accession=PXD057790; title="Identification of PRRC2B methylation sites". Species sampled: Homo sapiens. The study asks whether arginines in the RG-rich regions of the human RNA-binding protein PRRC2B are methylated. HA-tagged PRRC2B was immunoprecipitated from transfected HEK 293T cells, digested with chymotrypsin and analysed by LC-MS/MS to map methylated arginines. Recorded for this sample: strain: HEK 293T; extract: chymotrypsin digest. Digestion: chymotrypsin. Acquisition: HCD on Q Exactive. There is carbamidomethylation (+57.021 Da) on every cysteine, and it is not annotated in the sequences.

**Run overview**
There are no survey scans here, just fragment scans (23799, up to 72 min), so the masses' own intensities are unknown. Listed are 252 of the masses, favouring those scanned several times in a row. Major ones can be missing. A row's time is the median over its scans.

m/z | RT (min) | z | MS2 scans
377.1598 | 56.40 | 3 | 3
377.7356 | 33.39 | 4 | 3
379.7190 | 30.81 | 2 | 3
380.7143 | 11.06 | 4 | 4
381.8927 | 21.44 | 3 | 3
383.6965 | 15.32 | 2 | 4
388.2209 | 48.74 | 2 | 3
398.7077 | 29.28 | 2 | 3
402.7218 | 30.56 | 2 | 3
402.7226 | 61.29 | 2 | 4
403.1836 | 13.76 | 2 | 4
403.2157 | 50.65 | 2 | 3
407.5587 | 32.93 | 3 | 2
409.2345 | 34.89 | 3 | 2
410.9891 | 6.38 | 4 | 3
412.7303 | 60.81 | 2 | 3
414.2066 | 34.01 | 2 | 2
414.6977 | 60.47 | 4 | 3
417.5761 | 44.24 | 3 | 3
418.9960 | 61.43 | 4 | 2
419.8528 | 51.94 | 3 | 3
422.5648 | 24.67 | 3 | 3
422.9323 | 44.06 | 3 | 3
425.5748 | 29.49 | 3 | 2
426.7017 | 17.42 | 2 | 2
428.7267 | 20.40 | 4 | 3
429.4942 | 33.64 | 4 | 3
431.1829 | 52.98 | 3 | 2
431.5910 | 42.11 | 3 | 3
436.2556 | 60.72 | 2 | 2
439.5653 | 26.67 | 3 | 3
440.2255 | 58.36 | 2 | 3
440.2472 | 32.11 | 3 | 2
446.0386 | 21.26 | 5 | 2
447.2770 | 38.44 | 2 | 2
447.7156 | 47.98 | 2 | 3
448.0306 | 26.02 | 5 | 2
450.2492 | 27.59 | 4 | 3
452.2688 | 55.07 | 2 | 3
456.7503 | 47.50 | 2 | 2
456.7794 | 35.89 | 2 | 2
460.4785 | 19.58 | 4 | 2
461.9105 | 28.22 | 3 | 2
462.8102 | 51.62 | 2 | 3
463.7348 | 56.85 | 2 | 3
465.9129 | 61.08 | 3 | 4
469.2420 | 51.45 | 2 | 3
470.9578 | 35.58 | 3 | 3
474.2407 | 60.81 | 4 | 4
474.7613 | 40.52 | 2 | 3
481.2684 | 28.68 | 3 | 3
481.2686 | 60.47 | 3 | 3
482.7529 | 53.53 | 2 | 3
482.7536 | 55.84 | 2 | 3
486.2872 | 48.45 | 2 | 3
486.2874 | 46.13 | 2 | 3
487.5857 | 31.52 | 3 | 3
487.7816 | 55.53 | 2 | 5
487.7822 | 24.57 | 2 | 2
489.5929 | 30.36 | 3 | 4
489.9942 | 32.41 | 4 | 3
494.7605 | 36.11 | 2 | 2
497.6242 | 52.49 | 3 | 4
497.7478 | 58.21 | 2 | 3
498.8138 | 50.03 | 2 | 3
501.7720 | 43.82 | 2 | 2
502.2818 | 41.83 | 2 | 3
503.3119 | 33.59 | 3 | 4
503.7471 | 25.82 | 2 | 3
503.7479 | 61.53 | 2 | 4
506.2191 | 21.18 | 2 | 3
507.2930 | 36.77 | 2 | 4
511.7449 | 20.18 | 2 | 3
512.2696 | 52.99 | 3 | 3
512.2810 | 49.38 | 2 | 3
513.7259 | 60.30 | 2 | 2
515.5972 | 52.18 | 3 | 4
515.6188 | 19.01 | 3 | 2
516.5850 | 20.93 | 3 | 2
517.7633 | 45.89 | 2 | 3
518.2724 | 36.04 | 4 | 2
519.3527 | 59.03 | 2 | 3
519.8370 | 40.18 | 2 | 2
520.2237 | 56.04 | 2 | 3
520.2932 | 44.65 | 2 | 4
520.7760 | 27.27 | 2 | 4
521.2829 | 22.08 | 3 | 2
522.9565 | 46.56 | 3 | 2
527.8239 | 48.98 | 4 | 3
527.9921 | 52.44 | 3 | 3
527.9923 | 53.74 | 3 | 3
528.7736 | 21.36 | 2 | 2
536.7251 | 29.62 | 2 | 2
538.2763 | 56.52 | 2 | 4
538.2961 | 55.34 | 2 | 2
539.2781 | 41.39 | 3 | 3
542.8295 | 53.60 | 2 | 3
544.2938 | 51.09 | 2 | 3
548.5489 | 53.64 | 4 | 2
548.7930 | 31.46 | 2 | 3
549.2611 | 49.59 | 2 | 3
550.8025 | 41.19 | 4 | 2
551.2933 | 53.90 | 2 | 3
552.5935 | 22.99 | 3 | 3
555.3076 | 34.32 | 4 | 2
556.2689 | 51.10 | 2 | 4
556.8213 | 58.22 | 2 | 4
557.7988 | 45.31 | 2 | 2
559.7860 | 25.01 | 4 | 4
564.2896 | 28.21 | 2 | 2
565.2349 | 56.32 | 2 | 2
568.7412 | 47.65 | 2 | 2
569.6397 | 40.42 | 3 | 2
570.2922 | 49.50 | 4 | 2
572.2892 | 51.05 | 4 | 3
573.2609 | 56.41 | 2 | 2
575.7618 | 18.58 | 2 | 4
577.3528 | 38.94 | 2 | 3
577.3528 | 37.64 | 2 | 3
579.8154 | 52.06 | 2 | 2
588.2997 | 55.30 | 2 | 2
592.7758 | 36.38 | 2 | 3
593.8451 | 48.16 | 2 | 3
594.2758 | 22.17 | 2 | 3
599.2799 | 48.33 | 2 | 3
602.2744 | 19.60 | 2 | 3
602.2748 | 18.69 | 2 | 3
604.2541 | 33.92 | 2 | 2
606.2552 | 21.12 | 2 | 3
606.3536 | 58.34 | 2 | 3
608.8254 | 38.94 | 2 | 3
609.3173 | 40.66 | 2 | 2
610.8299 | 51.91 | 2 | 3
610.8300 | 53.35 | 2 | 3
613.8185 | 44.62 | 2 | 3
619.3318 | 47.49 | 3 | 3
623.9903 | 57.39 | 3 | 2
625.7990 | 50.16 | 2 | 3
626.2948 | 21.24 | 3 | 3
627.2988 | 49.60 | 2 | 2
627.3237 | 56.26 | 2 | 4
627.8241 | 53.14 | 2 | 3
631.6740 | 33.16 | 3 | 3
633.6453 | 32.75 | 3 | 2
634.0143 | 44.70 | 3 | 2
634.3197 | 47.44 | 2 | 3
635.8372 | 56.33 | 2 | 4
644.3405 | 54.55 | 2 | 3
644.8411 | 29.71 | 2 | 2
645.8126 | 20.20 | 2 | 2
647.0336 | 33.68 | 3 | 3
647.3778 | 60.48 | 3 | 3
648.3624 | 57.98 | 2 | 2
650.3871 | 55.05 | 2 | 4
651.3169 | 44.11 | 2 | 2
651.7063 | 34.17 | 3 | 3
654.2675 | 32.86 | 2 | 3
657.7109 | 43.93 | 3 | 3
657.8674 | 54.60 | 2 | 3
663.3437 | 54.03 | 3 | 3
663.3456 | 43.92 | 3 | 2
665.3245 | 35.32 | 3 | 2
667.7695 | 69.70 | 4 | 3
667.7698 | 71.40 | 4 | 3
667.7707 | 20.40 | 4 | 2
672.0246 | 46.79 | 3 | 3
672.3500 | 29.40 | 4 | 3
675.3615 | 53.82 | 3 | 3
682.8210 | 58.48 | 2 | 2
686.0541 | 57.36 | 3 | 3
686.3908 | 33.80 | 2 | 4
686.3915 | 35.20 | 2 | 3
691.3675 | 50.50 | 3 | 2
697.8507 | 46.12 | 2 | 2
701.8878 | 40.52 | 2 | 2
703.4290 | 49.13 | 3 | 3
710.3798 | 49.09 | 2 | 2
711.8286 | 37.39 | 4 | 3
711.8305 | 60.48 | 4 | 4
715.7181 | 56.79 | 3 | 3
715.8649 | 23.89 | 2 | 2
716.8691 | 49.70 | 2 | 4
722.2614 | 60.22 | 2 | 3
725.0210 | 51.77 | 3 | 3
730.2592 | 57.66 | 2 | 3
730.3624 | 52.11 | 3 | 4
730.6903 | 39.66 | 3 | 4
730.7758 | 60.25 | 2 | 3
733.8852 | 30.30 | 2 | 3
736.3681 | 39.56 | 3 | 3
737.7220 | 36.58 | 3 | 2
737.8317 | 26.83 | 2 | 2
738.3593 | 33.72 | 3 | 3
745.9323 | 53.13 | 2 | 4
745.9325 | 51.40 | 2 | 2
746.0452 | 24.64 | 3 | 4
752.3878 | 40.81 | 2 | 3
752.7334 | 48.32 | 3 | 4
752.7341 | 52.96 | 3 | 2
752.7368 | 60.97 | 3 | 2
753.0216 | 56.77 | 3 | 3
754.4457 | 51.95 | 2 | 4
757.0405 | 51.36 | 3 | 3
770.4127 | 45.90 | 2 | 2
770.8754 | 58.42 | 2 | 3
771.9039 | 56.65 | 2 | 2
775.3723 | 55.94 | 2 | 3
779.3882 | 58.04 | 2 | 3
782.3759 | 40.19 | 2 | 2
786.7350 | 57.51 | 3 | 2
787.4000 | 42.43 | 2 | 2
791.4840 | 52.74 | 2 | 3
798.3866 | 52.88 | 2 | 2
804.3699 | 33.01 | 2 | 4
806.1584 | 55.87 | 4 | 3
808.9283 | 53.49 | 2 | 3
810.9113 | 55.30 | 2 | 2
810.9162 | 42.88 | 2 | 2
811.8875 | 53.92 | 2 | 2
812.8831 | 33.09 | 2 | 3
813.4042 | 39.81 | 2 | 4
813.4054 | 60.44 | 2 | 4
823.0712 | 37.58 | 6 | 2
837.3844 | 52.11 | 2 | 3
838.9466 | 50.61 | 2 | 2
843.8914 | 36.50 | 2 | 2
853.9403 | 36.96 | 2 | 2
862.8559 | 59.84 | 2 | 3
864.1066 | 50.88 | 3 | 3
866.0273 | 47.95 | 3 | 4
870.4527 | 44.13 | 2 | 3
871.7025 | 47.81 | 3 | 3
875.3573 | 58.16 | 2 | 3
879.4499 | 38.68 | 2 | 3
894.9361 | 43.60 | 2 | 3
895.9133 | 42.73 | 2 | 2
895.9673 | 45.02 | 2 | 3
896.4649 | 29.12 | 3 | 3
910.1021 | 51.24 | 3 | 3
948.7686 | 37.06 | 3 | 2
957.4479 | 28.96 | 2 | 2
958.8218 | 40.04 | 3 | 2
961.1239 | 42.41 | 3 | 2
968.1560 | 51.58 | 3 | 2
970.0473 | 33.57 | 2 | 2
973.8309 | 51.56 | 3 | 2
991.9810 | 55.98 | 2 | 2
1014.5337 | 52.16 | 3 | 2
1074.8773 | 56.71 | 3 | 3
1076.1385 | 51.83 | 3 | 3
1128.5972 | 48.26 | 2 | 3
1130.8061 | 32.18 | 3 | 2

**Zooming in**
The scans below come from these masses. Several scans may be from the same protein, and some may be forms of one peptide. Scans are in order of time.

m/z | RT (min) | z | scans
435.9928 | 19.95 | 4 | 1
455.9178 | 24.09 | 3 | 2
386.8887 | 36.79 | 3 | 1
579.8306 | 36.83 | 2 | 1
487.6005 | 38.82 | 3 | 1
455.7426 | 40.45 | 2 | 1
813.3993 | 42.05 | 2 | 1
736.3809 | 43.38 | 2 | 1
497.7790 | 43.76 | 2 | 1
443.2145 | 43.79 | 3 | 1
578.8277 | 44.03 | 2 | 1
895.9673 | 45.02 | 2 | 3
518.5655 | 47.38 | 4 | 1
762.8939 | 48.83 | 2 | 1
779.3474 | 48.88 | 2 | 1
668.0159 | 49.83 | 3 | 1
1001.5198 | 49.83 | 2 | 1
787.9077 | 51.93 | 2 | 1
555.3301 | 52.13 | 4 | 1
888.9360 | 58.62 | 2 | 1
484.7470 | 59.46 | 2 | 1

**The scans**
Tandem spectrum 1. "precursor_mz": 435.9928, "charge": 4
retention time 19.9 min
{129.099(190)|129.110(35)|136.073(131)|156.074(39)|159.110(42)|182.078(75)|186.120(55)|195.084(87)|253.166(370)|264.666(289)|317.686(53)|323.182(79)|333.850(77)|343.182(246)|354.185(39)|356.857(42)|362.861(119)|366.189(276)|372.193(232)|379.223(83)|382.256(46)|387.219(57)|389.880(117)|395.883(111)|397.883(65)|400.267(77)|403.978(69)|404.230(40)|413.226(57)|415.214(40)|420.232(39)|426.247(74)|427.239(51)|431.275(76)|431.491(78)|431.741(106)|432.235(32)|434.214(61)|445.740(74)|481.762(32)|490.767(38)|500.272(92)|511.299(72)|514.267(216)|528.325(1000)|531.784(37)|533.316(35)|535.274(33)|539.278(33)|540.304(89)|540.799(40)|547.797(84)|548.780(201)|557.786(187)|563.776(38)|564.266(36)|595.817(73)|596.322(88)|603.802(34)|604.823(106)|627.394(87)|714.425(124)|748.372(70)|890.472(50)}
Explained peaks: 264.666 (y4++); 323.182 (b3); 343.182 (b9+++); 372.193 (b10+++); 382.256 (int(PKR)); 420.232 (b4); 426.247 (y7++); 431.275 (y3); 431.491 (precursor-H2O++++); 431.741 (precursor-NH3++++); 445.740 (b8++); 481.762 (y8-H2O++); 490.767 (y8++); 511.299 (y4-NH3); 514.267 (b9++); 528.325 (y4); 531.784 (y9-NH3++); 533.316 (b5); 540.304 (y9++); 548.780 (b10-H2O++); 557.786 (b10++); 595.817 (y10-H2O++); 596.322 (y10-H2O++ 13C); 604.823 (y10++); 627.394 (y5); 714.425 (y6); 890.472 (b8)
Top candidate: HGKPIEVEHSVPKRQ
Match confidence: 99%
Close rivals: none found

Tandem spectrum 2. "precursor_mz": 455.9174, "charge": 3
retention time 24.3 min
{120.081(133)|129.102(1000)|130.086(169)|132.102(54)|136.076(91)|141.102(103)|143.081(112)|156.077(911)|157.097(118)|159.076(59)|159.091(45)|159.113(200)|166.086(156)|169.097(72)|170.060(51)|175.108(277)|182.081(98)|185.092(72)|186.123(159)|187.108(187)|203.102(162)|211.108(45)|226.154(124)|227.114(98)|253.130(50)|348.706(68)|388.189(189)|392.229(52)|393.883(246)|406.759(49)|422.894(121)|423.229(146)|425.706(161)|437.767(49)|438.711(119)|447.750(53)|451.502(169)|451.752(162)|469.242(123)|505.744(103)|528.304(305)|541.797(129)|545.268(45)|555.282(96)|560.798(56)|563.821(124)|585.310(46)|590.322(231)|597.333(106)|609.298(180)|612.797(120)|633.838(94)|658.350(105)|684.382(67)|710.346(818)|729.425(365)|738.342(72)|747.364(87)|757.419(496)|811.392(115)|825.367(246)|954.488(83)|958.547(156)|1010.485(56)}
Explained peaks: 156.077 (y1); 159.113 (a2); 169.097 (b2-H2O); 187.108 (b2); 227.114 (y2); 348.706 (y6++); 393.883 (y10+++); 422.894 (y11+++); 423.229 (y11+++ 13C); 469.242 (y4); 541.797 (y9++); 590.322 (y10++); 597.333 (y5); 633.838 (y11++); 954.488 (y8)
Top candidate: VSPKEEVKLEAH
Match confidence: 99%
Close rivals: none found

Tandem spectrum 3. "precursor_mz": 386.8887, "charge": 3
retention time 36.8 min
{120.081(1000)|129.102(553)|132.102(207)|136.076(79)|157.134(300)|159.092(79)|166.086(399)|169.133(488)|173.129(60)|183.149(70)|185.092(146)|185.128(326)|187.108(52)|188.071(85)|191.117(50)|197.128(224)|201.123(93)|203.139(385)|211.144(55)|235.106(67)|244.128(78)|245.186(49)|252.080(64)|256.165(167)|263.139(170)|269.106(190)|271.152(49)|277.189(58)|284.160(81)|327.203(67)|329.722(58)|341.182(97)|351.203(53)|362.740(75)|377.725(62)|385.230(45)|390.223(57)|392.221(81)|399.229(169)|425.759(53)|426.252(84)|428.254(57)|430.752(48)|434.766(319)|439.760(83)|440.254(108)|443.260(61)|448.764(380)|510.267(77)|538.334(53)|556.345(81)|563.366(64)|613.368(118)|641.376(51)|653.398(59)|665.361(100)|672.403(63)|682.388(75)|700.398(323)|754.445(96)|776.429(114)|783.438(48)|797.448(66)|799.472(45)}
Explained peaks: 120.081 (immonium F); 166.086 (y1); 244.128 (b2); 263.139 (y2); 284.160 (int(PVS)); 327.203 (b6++); 341.182 (int(PVSG)); 439.760 (b9-H2O++); 440.254 (b9-NH3++); 443.260 (b4); 448.764 (b9++); 538.334 (b5-H2O); 556.345 (b5); 653.398 (b6)
Top candidate: KDAKIPVSGPF
Match confidence: 99%
Close rivals: none found

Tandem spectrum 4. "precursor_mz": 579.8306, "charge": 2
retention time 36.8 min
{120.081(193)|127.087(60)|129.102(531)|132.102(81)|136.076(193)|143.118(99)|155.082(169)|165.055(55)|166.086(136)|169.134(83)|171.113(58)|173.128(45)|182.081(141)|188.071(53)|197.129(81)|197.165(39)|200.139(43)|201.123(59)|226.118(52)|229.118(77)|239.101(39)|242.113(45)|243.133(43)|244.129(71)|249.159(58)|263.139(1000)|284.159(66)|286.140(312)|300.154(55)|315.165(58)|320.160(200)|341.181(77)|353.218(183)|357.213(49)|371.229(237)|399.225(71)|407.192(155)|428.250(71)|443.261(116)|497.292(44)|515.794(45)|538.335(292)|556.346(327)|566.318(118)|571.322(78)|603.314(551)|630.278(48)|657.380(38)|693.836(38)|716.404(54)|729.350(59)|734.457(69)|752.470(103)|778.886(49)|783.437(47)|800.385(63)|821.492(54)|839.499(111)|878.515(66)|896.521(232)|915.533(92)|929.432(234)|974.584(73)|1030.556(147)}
The same neutral mass as scan 3, at another charge and at about the same time. The peaks in common include scan 3's b2, b4, b5, y1 and y2.
Explained peaks: 120.081 (immonium F); 127.087 (int(GP-CO)); 155.082 (int(GP)); 166.086 (y1); 169.134 (int(PV-CO)); 197.129 (int(PV)); 200.139 (int(AK)); 226.118 (b2-H2O); 242.113 (int(SGP)); 244.129 (b2); 263.139 (y2); 284.159 (int(PVS)); 315.165 (b3); 320.160 (y3); 341.181 (int(PVSG)); 407.192 (y4); 428.250 (int(DAKI)); 443.261 (b4); 497.292 (b10++); 538.335 (b5-H2O); 556.346 (b5); 571.322 (precursor-NH3++); 603.314 (y6); 716.404 (y7); 734.457 (b7-H2O); 752.470 (b7); 821.492 (b8-H2O); 839.499 (b8); 878.515 (b9-H2O); 896.521 (b9); 915.533 (y9); 1030.556 (y10)
Top candidate: KDAKIPVSGPF
Match confidence: 99%
Close rivals: none found

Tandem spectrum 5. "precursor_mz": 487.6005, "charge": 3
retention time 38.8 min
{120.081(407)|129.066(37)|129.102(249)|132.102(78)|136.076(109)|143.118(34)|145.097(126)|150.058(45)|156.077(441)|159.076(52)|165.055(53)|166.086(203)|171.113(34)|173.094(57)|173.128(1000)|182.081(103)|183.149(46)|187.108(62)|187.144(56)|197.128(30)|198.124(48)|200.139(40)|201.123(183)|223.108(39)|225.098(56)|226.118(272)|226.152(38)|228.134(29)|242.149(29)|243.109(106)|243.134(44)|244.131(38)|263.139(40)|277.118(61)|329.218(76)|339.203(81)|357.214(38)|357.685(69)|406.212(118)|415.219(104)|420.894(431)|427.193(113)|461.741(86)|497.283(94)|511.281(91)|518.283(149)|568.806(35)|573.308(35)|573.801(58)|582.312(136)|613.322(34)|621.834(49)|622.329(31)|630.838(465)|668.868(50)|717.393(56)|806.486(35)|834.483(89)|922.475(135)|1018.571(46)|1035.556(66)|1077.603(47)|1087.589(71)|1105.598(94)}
Explained peaks: 156.077 (y1); 173.128 (a2); 198.124 (int(PQ-CO)); 201.123 (b2); 225.098 (y2-H2O); 226.118 (int(PQ)); 242.149 (int(QL)); 243.109 (y2); 243.134 (int(EL)); 339.203 (int(LPQ)); 420.894 (y11+++); 427.193 (y4); 461.741 (y8++); 518.283 (y9++); 573.308 (y10-H2O++); 573.801 (y10-NH3++); 582.312 (y10++); 621.834 (y11-H2O++); 622.329 (y11-NH3++); 630.838 (y11++); 922.475 (y8); 1035.556 (y9)
Top candidate: SLPQLPRELPSSH
Match confidence: 99%
Close rivals: none found

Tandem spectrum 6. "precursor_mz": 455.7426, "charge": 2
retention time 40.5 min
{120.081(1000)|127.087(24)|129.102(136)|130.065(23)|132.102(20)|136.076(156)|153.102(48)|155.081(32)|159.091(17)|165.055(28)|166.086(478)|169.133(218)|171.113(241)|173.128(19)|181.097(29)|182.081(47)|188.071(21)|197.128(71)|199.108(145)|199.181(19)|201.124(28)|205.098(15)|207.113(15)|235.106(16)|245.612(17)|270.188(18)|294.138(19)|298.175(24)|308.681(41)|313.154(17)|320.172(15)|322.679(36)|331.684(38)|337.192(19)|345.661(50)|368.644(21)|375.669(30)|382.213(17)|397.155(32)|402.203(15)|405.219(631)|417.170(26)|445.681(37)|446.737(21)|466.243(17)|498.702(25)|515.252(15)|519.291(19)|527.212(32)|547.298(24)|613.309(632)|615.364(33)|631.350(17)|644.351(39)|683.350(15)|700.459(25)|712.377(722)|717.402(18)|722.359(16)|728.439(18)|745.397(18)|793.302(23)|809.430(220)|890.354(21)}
Explained peaks: 120.081 (immonium F); 166.086 (y1); 169.133 (int(PV-CO)); 171.113 (a2); 181.097 (b2-H2O); 197.128 (int(PV)); 199.108 (b2); 207.113 (int(SF-CO)); 235.106 (int(SF)); 298.175 (b3); 313.154 (y2); 405.219 (y7++); 446.737 (precursor-H2O++); 613.309 (y5); 644.351 (int(PVGRSF)); 712.377 (y6); 717.402 (a7); 745.397 (b7); 809.430 (y7)
Top candidate: TPVGRSFF
Match confidence: 99%
Close rivals: none found

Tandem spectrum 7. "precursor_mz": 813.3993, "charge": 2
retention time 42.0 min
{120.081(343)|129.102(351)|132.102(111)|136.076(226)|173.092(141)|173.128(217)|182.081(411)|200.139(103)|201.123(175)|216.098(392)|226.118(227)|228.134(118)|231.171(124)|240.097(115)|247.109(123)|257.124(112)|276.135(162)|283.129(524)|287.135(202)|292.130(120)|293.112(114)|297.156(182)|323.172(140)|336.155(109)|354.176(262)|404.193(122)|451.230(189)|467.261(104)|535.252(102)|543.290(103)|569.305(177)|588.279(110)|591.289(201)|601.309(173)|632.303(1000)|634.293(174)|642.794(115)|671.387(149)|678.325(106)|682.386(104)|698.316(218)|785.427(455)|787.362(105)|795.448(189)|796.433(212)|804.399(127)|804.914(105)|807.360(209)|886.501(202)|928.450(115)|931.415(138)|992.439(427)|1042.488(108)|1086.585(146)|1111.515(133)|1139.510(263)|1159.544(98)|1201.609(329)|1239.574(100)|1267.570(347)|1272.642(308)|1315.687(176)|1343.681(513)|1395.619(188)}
Explained peaks: 120.081 (immonium F); 132.102 (y1); 136.076 (immonium Y); 231.171 (y2); 404.193 (b7++); 591.289 (b5); 634.293 (b11++); 678.325 (b6); 698.316 (b12++); 804.399 (precursor-H2O++); 807.360 (b7); 992.439 (b9); 1111.515 (a10); 1139.510 (b10); 1239.574 (a11); 1267.570 (b11); 1395.619 (b12)
Top candidate: YRDGVSEGQFQQVL
Match confidence: 99%
Close rivals: none found

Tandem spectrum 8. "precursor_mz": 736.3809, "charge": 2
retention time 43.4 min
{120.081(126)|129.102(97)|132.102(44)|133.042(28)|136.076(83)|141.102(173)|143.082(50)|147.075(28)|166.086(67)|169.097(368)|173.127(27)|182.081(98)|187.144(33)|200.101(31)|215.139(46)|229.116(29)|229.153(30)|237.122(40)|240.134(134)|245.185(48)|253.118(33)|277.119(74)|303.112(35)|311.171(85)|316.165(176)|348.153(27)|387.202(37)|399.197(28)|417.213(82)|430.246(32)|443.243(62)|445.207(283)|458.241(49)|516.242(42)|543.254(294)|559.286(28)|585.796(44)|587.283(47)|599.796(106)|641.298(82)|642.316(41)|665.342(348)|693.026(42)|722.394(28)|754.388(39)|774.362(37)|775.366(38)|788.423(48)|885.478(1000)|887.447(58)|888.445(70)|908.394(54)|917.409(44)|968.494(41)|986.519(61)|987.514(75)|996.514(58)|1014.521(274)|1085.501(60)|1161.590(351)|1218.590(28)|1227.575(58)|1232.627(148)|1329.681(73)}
Explained peaks: 120.081 (immonium F); 132.102 (y1); 141.102 (int(AP-CO)); 143.082 (b2); 169.097 (int(AP)); 229.116 (int(DL)); 240.134 (b3); 245.185 (y2); 277.119 (int(FE)); 311.171 (b4); 316.165 (int(PAF)); 348.153 (int(AFE)); 387.202 (int(APAF)); 430.246 (a5); 443.243 (y8++); 445.207 (int(PAFE)); 458.241 (b5); 559.286 (a6); 587.283 (b6); 641.298 (int(PGRQSD)); 665.342 (y12++); 788.423 (y7); 885.478 (y8); 996.514 (y9-H2O); 1014.521 (y9); 1161.590 (y10); 1227.575 (b12); 1232.627 (y11); 1329.681 (y12)
Top candidate: AAPAFEPGRQSDLL
Match confidence: 99%
Close rivals: none found

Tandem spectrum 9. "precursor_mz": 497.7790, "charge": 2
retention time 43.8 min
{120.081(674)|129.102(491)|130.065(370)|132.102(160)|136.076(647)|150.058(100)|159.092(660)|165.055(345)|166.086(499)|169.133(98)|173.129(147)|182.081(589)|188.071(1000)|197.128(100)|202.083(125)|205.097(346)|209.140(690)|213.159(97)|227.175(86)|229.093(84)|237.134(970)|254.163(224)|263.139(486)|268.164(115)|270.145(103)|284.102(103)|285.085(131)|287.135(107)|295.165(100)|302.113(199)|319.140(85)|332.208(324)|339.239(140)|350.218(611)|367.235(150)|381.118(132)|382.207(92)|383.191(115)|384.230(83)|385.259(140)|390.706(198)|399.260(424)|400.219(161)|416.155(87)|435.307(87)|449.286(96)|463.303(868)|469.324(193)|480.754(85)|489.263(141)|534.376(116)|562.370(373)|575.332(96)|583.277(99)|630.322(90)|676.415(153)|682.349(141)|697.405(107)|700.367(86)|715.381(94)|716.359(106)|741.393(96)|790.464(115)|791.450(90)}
Explained peaks: 159.092 (immonium W); 205.097 (y1); 209.140 (a2); 237.134 (b2); 302.113 (y2-NH3); 319.140 (y2); 332.208 (b3-H2O); 350.218 (b3); 416.155 (y3-NH3); 435.307 (a4); 463.303 (b4); 489.263 (precursor-NH3++); 534.376 (a5); 562.370 (b5); 676.415 (b6); 741.393 (y6-NH3); 790.464 (b7)
Top candidate: HVILVNNW
Match confidence: 98%
Close rivals: none found

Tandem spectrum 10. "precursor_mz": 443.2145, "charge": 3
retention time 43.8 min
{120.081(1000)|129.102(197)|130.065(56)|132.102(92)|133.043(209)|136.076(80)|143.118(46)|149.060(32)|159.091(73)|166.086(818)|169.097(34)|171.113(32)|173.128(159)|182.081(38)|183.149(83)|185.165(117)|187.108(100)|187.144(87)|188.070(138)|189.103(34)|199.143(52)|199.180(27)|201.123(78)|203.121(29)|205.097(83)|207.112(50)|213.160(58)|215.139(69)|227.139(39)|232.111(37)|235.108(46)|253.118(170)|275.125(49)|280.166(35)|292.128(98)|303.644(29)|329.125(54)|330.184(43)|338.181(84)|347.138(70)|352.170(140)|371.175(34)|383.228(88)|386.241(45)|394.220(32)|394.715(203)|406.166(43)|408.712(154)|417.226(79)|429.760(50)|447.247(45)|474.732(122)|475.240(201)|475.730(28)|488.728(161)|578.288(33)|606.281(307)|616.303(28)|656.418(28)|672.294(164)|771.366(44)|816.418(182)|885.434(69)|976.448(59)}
Explained peaks: 120.081 (immonium F); 133.043 (immonium C(cam)); 166.086 (y1); 169.097 (int(VS-H2O)); 173.128 (a2); 187.108 (int(VS)); 201.123 (b2); 235.108 (y2-H2O); 253.118 (y2); 275.125 (int(HH)); 303.644 (b5++); 329.125 (int(CVS-H2O)); 338.181 (b3); 347.138 (int(CVS)); 352.170 (b6++); 371.175 (int(PIC)); 406.166 (int(HHM)); 408.712 (b7++); 447.247 (a4); 475.240 (b4); 488.728 (b8++); 578.288 (a5); 606.281 (b5); 816.418 (b7); 976.448 (b8)
Top candidate: SIHHMPICVSF
Match confidence: 99%
Close rivals: none found

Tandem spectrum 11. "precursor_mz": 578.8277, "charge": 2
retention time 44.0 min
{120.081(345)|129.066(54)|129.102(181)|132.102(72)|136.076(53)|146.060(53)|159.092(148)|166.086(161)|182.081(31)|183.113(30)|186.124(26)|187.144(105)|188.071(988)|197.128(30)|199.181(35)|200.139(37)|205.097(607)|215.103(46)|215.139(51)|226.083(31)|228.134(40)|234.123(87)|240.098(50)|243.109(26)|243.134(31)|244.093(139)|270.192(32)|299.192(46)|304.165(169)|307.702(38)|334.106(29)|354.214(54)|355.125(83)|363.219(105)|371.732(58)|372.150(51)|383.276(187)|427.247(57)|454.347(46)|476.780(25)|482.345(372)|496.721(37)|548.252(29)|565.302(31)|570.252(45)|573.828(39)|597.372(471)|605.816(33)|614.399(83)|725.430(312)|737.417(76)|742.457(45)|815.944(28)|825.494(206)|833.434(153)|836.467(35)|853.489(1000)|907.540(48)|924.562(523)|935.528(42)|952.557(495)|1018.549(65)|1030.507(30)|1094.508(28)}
Explained peaks: 159.092 (immonium W); 200.139 (int(QV-CO)); 205.097 (y1); 215.103 (int(VD)); 228.134 (int(QV)); 244.093 (int(DQ)); 270.192 (b2); 299.192 (b5++); 304.165 (y2); 354.214 (b6-H2O++); 363.219 (b6++); 372.150 (int(DQQ)); 383.276 (b3); 427.247 (b7++); 454.347 (a4); 476.780 (b8++); 482.345 (b4); 597.372 (b5); 725.430 (b6); 825.494 (a7); 836.467 (b7-NH3); 853.489 (b7); 924.562 (a8); 935.528 (b8-NH3); 952.557 (b8)
Top candidate: RILVDQQVW
Match confidence: 99%
Close rivals: none found

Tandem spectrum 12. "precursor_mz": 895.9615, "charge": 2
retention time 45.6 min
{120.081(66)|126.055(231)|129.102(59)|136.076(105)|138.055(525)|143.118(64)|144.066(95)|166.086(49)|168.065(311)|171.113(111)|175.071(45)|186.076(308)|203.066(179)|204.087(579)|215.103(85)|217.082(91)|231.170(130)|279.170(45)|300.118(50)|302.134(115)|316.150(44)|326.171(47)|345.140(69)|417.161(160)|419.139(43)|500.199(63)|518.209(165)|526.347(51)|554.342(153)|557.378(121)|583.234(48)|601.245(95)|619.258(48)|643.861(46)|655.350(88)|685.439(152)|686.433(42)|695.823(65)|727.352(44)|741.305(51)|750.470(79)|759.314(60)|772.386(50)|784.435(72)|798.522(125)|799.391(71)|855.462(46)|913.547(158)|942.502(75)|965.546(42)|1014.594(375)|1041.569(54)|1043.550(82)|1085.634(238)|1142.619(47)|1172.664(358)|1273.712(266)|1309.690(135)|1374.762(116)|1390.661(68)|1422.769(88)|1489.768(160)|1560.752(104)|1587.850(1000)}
Explained peaks: 175.071 (a2); 203.066 (b2); 231.170 (y2); 302.134 (b3); 316.150 (int(VDT)); 417.161 (b4); 500.199 (b5-H2O); 518.209 (b5); 557.378 (y5); 601.245 (b6-H2O); 619.258 (b6); 685.439 (y6); 695.823 (b13++); 759.314 (b8-H2O); 798.522 (y7); 913.547 (y8); 1014.594 (y9); 1085.634 (y10); 1172.664 (y11); 1273.712 (y12); 1374.762 (y13); 1560.752 (b15)
Top candidate: SDVDTTSATDIQRVAVL
Match confidence: 99%
Close rivals: none found

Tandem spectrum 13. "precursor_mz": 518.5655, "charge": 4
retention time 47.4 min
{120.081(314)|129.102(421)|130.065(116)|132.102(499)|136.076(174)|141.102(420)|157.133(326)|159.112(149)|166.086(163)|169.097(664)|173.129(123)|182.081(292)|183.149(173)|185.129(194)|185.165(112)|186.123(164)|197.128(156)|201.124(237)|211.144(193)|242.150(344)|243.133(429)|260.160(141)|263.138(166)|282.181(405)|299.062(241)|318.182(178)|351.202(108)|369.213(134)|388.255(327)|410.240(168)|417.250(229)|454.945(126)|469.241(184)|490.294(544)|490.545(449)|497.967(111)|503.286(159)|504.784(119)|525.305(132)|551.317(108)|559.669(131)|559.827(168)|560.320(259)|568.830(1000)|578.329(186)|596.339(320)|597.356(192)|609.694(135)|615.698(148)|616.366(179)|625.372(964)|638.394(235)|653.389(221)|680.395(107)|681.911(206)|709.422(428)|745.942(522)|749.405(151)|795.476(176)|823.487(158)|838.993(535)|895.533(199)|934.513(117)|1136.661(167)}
Explained peaks: 132.102 (y1); 141.102 (int(PA-CO)); 157.133 (int(AL-CO)); 169.097 (int(PA)); 173.129 (int(LS-CO)); 183.149 (a2); 185.129 (int(AL)); 186.123 (int(GK)); 201.124 (int(LS)); 211.144 (b2); 242.150 (y2-H2O); 243.133 (y2-NH3); 260.160 (y2); 282.181 (b3); 369.213 (int(PALS)); 388.255 (y3); 417.250 (y11+++); 454.945 (y12+++); 490.294 (y19++++); 490.545 (y19++++ 13C); 525.305 (int(PALSVG)); 559.669 (y16+++); 560.320 (y10-NH3++); 568.830 (y10++); 597.356 (y17+++); 625.372 (y11++); 681.911 (y12++); 709.422 (b8); 745.942 (y14++); 795.476 (y15++); 838.993 (y16++); 895.533 (y17++); 934.513 (y8-NH3); 1136.661 (y10)
Top candidate: IPALSVGAIIGKQGQHIKQL
Match confidence: 99%
Close rivals: none found

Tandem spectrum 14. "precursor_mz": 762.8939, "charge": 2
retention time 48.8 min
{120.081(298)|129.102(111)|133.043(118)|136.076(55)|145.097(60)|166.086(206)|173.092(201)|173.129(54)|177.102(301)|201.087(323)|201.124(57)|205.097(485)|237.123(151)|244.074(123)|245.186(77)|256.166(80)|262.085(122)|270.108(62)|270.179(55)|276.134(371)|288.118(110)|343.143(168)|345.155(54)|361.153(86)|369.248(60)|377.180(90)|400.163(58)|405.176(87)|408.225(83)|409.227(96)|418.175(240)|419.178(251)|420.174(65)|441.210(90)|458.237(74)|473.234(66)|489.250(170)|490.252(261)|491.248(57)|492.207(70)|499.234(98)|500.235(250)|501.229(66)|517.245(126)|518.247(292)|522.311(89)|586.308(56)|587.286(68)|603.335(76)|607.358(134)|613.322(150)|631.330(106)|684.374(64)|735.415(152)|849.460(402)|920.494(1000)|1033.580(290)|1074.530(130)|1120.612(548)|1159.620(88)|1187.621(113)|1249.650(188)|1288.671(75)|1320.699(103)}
Explained peaks: 120.081 (immonium F); 145.097 (int(TA-CO)); 166.086 (y1); 173.092 (int(TA)); 173.129 (int(SI-CO)); 177.102 (a2); 201.087 (int(AE)); 201.124 (int(SI)); 205.097 (b2); 237.123 (y2); 270.108 (int(AES-H2O)); 276.134 (b3); 288.118 (int(AES)); 377.180 (a4); 405.176 (b4); 492.207 (b5); 587.286 (b6-H2O); 607.358 (y5); 735.415 (y6); 849.460 (y7); 920.494 (y8); 1033.580 (y9); 1074.530 (b10); 1120.612 (y10); 1159.620 (a11); 1187.621 (b11); 1249.650 (y11); 1288.671 (b12); 1320.699 (y12)
Top candidate: GFAESIANQRITAF
Match confidence: 99%
Close rivals: none found

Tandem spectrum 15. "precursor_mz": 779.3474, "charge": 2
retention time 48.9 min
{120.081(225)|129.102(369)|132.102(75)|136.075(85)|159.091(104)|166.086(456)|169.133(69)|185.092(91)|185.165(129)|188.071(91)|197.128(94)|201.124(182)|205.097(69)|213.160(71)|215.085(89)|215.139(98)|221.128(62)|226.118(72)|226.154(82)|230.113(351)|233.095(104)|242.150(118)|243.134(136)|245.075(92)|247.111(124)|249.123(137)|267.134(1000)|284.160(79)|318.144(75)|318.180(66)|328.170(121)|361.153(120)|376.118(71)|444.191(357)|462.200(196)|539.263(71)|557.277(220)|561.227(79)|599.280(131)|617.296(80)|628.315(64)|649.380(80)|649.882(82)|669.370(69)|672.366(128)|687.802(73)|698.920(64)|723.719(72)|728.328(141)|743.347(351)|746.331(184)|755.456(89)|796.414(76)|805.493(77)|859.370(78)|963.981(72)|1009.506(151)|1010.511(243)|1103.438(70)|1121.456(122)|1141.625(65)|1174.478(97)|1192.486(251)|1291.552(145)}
Explained peaks: 120.081 (immonium F); 166.086 (y1); 233.095 (a2); 249.123 (y2-H2O); 267.134 (y2); 376.118 (b3); 561.227 (b9++); 599.280 (b5-H2O); 617.296 (b5); 687.802 (b12-H2O++); 728.328 (b6-H2O); 859.370 (b7-H2O); 1103.438 (b9-H2O); 1121.456 (b9); 1174.478 (b10-H2O); 1192.486 (b10); 1291.552 (b11)
Top candidate: EMDKLEMEDAVTF
Match confidence: 99%
Close rivals: none found

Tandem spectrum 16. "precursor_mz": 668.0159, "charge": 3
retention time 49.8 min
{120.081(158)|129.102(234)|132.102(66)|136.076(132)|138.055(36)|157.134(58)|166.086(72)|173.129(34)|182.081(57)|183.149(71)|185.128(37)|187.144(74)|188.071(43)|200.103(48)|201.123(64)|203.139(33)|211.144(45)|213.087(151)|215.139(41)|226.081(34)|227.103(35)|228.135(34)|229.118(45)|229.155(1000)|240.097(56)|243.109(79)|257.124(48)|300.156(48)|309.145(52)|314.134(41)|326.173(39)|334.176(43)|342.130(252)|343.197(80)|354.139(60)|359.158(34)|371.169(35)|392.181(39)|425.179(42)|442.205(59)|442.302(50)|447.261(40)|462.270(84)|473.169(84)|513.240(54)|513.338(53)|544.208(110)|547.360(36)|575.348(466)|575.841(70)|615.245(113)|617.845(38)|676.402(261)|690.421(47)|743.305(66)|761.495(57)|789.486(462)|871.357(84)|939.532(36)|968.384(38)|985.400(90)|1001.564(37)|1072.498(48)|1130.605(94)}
Explained peaks: 132.102 (y1); 136.076 (immonium Y); 187.144 (a2); 211.144 (y2-H2O); 215.139 (b2); 229.155 (y2); 326.173 (y3-NH3); 334.176 (int(VAY)); 342.130 (int(PDE)); 343.197 (y3); 371.169 (int(QQN)); 442.205 (int(AQQN)); 442.302 (b4); 447.261 (int(VAYI)); 462.270 (int(KVAY)); 473.169 (int(PDEM)); 513.338 (b5); 544.208 (int(PDEMA)); 615.245 (int(PDEMAA)); 676.402 (b6); 761.495 (a7); 789.486 (b7); 1001.564 (b9); 1130.605 (b10)
Top candidate: TLKVAYIPDEMAAQQNPL
Match confidence: 99%
Close rivals: none found

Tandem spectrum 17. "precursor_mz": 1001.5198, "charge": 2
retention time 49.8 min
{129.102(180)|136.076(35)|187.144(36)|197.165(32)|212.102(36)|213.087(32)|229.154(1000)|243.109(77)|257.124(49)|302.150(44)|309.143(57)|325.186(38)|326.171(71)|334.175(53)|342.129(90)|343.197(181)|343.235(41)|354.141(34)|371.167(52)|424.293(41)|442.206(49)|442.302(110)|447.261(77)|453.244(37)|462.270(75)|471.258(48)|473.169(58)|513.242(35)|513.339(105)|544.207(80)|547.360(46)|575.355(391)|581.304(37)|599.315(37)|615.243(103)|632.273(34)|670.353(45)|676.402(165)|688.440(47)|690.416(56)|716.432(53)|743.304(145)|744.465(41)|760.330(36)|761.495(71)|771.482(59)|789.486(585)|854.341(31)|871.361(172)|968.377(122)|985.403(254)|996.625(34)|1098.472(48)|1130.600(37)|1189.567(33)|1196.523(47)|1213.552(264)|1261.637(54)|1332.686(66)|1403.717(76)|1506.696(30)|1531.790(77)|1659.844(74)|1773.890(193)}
The same neutral mass as scan 16, in a different charge state and at about the same time. Recurring here: scan 16's b4, b5, b6, b7, b10, y2 and y3.
Explained peaks: 136.076 (immonium Y); 187.144 (a2); 212.102 (int(NP)); 213.087 (int(PD)); 229.154 (y2); 243.109 (int(QN)); 257.124 (int(QQ)); 325.186 (y3-H2O); 326.171 (y3-NH3); 334.175 (int(VAY)); 342.129 (int(PDE)); 343.197 (y3); 343.235 (b3); 371.167 (int(QQN)); 424.293 (b4-H2O); 442.206 (int(AQQN)); 442.302 (b4); 447.261 (int(VAYI)); 453.244 (y4-H2O); 462.270 (int(KVAY)); 471.258 (y4); 473.169 (int(PDEM)); 513.339 (b5); 544.207 (int(PDEMA)); 599.315 (y5); 615.243 (int(PDEMAA)); 670.353 (y6); 676.402 (b6); 761.495 (a7); 771.482 (b7-H2O); 789.486 (b7); 1130.600 (b10); 1196.523 (y11-NH3); 1213.552 (y11); 1261.637 (b11); 1332.686 (b12); 1403.717 (b13); 1531.790 (b14); 1659.844 (b15); 1773.890 (b16)
Top candidate: TLKVAYIPDEMAAQQNPL
Match confidence: 99%
Close rivals: none found

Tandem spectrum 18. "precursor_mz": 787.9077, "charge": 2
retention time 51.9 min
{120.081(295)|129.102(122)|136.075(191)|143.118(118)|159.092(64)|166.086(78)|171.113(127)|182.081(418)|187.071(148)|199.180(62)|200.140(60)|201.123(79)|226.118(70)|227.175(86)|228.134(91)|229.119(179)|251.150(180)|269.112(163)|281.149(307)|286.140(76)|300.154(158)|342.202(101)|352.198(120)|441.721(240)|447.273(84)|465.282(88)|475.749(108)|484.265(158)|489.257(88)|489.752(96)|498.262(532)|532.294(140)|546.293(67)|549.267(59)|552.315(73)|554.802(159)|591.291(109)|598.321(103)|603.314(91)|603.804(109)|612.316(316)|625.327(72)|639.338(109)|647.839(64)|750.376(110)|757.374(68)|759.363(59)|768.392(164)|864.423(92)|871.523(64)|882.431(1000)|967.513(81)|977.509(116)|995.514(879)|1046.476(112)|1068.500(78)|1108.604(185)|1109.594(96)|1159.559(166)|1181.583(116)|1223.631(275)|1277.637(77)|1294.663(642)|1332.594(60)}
Explained peaks: 136.075 (immonium Y); 143.118 (int(AV-CO)); 171.113 (int(AV)); 182.081 (y1); 187.071 (int(DA)); 199.180 (int(LL-CO)); 200.140 (int(NL-CO)); 201.123 (int(IS)); 227.175 (int(LL)); 228.134 (int(NL)); 229.119 (int(LD)); 251.150 (b2); 281.149 (y2); 286.140 (int(DAV)); 300.154 (int(LDA)); 342.202 (int(LLD)); 352.198 (b3); 441.721 (b8++); 447.273 (b4-H2O); 465.282 (b4); 489.257 (b9-H2O++); 489.752 (b9-NH3++); 498.262 (b9++); 546.293 (b10-NH3++); 552.315 (b5); 554.802 (b10++); 603.314 (b11-H2O++); 603.804 (b11-NH3++); 612.316 (b11++); 647.839 (b12++); 750.376 (b7-H2O); 768.392 (b7); 864.423 (b8-H2O); 882.431 (b8); 977.509 (b9-H2O); 995.514 (b9); 1108.604 (b10); 1223.631 (b11); 1277.637 (b12-NH3); 1294.663 (b12)
Top candidate: LHTISSENLLDAVY
Match confidence: 99%
Close rivals: none found

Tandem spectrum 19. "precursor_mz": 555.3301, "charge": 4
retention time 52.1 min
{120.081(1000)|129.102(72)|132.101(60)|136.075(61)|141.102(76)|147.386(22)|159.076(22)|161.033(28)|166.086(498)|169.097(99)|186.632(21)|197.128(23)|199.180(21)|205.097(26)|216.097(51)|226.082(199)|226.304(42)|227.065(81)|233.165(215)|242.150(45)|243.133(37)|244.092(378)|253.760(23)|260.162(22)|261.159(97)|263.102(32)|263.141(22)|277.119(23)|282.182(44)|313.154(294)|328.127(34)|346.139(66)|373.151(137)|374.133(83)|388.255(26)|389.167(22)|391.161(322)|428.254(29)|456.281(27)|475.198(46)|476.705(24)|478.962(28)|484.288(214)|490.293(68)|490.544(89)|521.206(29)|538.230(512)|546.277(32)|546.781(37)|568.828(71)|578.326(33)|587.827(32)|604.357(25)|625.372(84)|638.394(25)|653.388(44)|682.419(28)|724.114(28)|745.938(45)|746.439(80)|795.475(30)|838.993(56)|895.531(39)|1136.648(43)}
Against scan 13, the neutral mass is about 147.06 Da heavier. Shared peaks include that scan's y10, y10++, y11++, y14++, y15++, y16++, y17++ and y19++++.
Explained peaks: 120.081 (immonium F); 132.101 (y1); 233.165 (a2); 242.150 (y2-H2O); 243.133 (y2-NH3); 260.162 (y2); 261.159 (b2); 282.182 (int(IPA)); 388.255 (y3); 490.293 (y19++++); 490.544 (y19++++ 13C); 568.828 (y10++); 625.372 (y11++); 638.394 (y5); 653.388 (y19+++); 745.938 (y14++); 746.439 (y14++ 13C); 795.475 (y15++); 838.993 (y16++); 895.531 (y17++); 1136.648 (y10)
Top candidate: FIPALSVGAIIGKQGQHIKQL
Match confidence: 99%
Close rivals: none found

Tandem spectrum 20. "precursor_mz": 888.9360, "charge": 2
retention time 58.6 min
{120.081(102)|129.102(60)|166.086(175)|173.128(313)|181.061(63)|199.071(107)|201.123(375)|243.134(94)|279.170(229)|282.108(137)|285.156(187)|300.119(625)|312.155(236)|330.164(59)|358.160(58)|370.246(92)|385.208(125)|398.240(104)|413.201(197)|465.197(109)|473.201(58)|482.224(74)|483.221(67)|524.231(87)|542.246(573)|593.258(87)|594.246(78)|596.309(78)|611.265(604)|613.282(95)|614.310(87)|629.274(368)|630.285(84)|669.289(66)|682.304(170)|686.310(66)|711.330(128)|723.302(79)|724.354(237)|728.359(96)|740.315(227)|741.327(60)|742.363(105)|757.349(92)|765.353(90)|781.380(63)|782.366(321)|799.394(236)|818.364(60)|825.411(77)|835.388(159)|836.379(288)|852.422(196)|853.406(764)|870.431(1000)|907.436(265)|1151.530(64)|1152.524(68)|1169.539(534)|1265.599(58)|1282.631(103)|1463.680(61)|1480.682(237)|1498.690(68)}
Explained peaks: 120.081 (immonium F); 166.086 (y1); 173.128 (int(LS-CO)); 201.123 (int(LS)); 243.134 (int(LE)); 279.170 (y2); 282.108 (int(PSD-H2O)); 285.156 (b3); 300.119 (int(PSD)); 312.155 (int(LSE-H2O)); 330.164 (int(LSE)); 358.160 (int(DLE)); 370.246 (a4); 398.240 (b4); 413.201 (int(PSDL)); 542.246 (int(PSDLE)); 596.309 (b6-H2O); 614.310 (b6); 629.274 (int(PSDLES)); 711.330 (b7-NH3); 728.359 (b7); 781.380 (b8-H2O); 782.366 (b8-NH3); 799.394 (b8); 852.422 (b9-H2O); 853.406 (b9-NH3); 870.431 (b9); 907.436 (y8); 1151.530 (b12-H2O); 1152.524 (b12-NH3); 1169.539 (b12); 1265.599 (b13-NH3); 1282.631 (b13); 1480.682 (b15-H2O); 1498.690 (b15)
Top candidate: IGNLSENAAPSDLESIF
Match confidence: 99%
Close rivals: none found

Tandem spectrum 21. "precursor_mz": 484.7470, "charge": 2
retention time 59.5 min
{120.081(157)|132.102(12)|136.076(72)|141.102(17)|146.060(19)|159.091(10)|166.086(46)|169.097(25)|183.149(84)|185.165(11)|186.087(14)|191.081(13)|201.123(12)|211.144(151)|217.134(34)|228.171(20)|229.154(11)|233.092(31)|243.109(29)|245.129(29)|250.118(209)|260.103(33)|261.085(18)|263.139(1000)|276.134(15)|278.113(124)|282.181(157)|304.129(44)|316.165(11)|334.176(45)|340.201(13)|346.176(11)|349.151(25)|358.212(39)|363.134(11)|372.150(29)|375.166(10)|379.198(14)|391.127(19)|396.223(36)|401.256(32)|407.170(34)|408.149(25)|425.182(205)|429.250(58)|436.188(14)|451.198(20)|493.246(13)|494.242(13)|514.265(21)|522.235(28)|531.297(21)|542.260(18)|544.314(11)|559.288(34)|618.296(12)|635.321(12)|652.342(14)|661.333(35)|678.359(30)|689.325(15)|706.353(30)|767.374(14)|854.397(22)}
Explained peaks: 120.081 (immonium F); 136.076 (immonium Y); 141.102 (int(AP-CO)); 166.086 (y1); 169.097 (int(AP)); 183.149 (int(PL-CO)); 211.144 (int(PL)); 245.129 (y2-H2O); 250.118 (a2); 260.103 (b2-H2O); 261.085 (b2-NH3); 263.139 (y2); 278.113 (b2); 282.181 (int(PLA)); 316.165 (y3-H2O); 334.176 (y3); 358.212 (int(FPL)); 407.170 (b3-H2O); 425.182 (b3); 429.250 (y4-H2O); 494.242 (a4); 522.235 (b4); 544.314 (y5); 618.296 (b5-NH3); 635.321 (b5); 678.359 (a6); 689.325 (b6-NH3); 706.353 (b6)
Top candidate: NYFPLAPF
Match confidence: 99%
Close rivals: none found

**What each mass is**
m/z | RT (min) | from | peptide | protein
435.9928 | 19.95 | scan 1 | HGKPIEVEHSVPKRQ | IGF2BP3
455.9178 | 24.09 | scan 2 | VSPKEEVKLEAH | IGF2BP3
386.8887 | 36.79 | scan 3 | KDAKIPVSGPF | IGF2BP3
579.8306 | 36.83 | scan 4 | KDAKIPVSGPF | IGF2BP3
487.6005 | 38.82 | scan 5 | SLPQLPRELPSSH | FASTKD2
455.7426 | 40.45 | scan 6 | TPVGRSFF | AGO2 (or a close relative)
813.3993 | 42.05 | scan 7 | YRDGVSEGQFQQVL | AGO2
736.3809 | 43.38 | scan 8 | AAPAFEPGRQSDLL | EXOSC9
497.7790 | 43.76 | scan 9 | HVILVNNW | FASTKD2
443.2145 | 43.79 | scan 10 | SIHHMPICVSF | EXOSC9
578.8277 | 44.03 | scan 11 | RILVDQQVW | FASTKD2
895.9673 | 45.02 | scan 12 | SDVDTTSATDIQRVAVL | FASTKD2
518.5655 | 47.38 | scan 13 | IPALSVGAIIGKQGQHIKQL | IGF2BP3
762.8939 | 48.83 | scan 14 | GFAESIANQRITAF | EXOSC9
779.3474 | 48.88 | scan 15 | EMDKLEMEDAVTF | FASTKD2
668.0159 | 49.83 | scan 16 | TLKVAYIPDEMAAQQNPL | IGF2BP3
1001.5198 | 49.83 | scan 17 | TLKVAYIPDEMAAQQNPL | IGF2BP3
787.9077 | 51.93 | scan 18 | LHTISSENLLDAVY | FASTKD2
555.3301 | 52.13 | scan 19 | FIPALSVGAIIGKQGQHIKQL | IGF2BP3
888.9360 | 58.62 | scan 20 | IGNLSENAAPSDLESIF | IGF2BP3
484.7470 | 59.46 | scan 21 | NYFPLAPF | FASTKD2

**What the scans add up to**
- Scans 1, 2, 3, 4, 13, 16, 17, 19 and 20: 7 peptides of Insulin-like growth factor 2 mRNA-binding protein 3 (IGF2BP3, O00425). These scans cover residues 6-33, 64-78, 148-165, 411-431 and 480-491 of its 579 residues.
- Scans 5, 9, 11, 12, 15, 18 and 21: 7 peptides of FAST kinase domain-containing protein 2, mitochondrial (FASTKD2, Q9NYY8). These scans cover residues 294-302, 490-503, 509-516, 561-573, 621-637 and 668-688 of its 710 residues.
- Scans 6 and 7: 2 peptides of Protein argonaute-2 (AGO2, Q9UKV8). These scans cover residues 175-182 and 667-680 of its 859 residues. 1 of the peptides could also come from a close relative.
- Scans 8, 10 and 14: 3 peptides of Exosome complex component RRP45 (EXOSC9, Q06265). These scans cover residues 86-99, 186-196 and 283-296 of its 439 residues.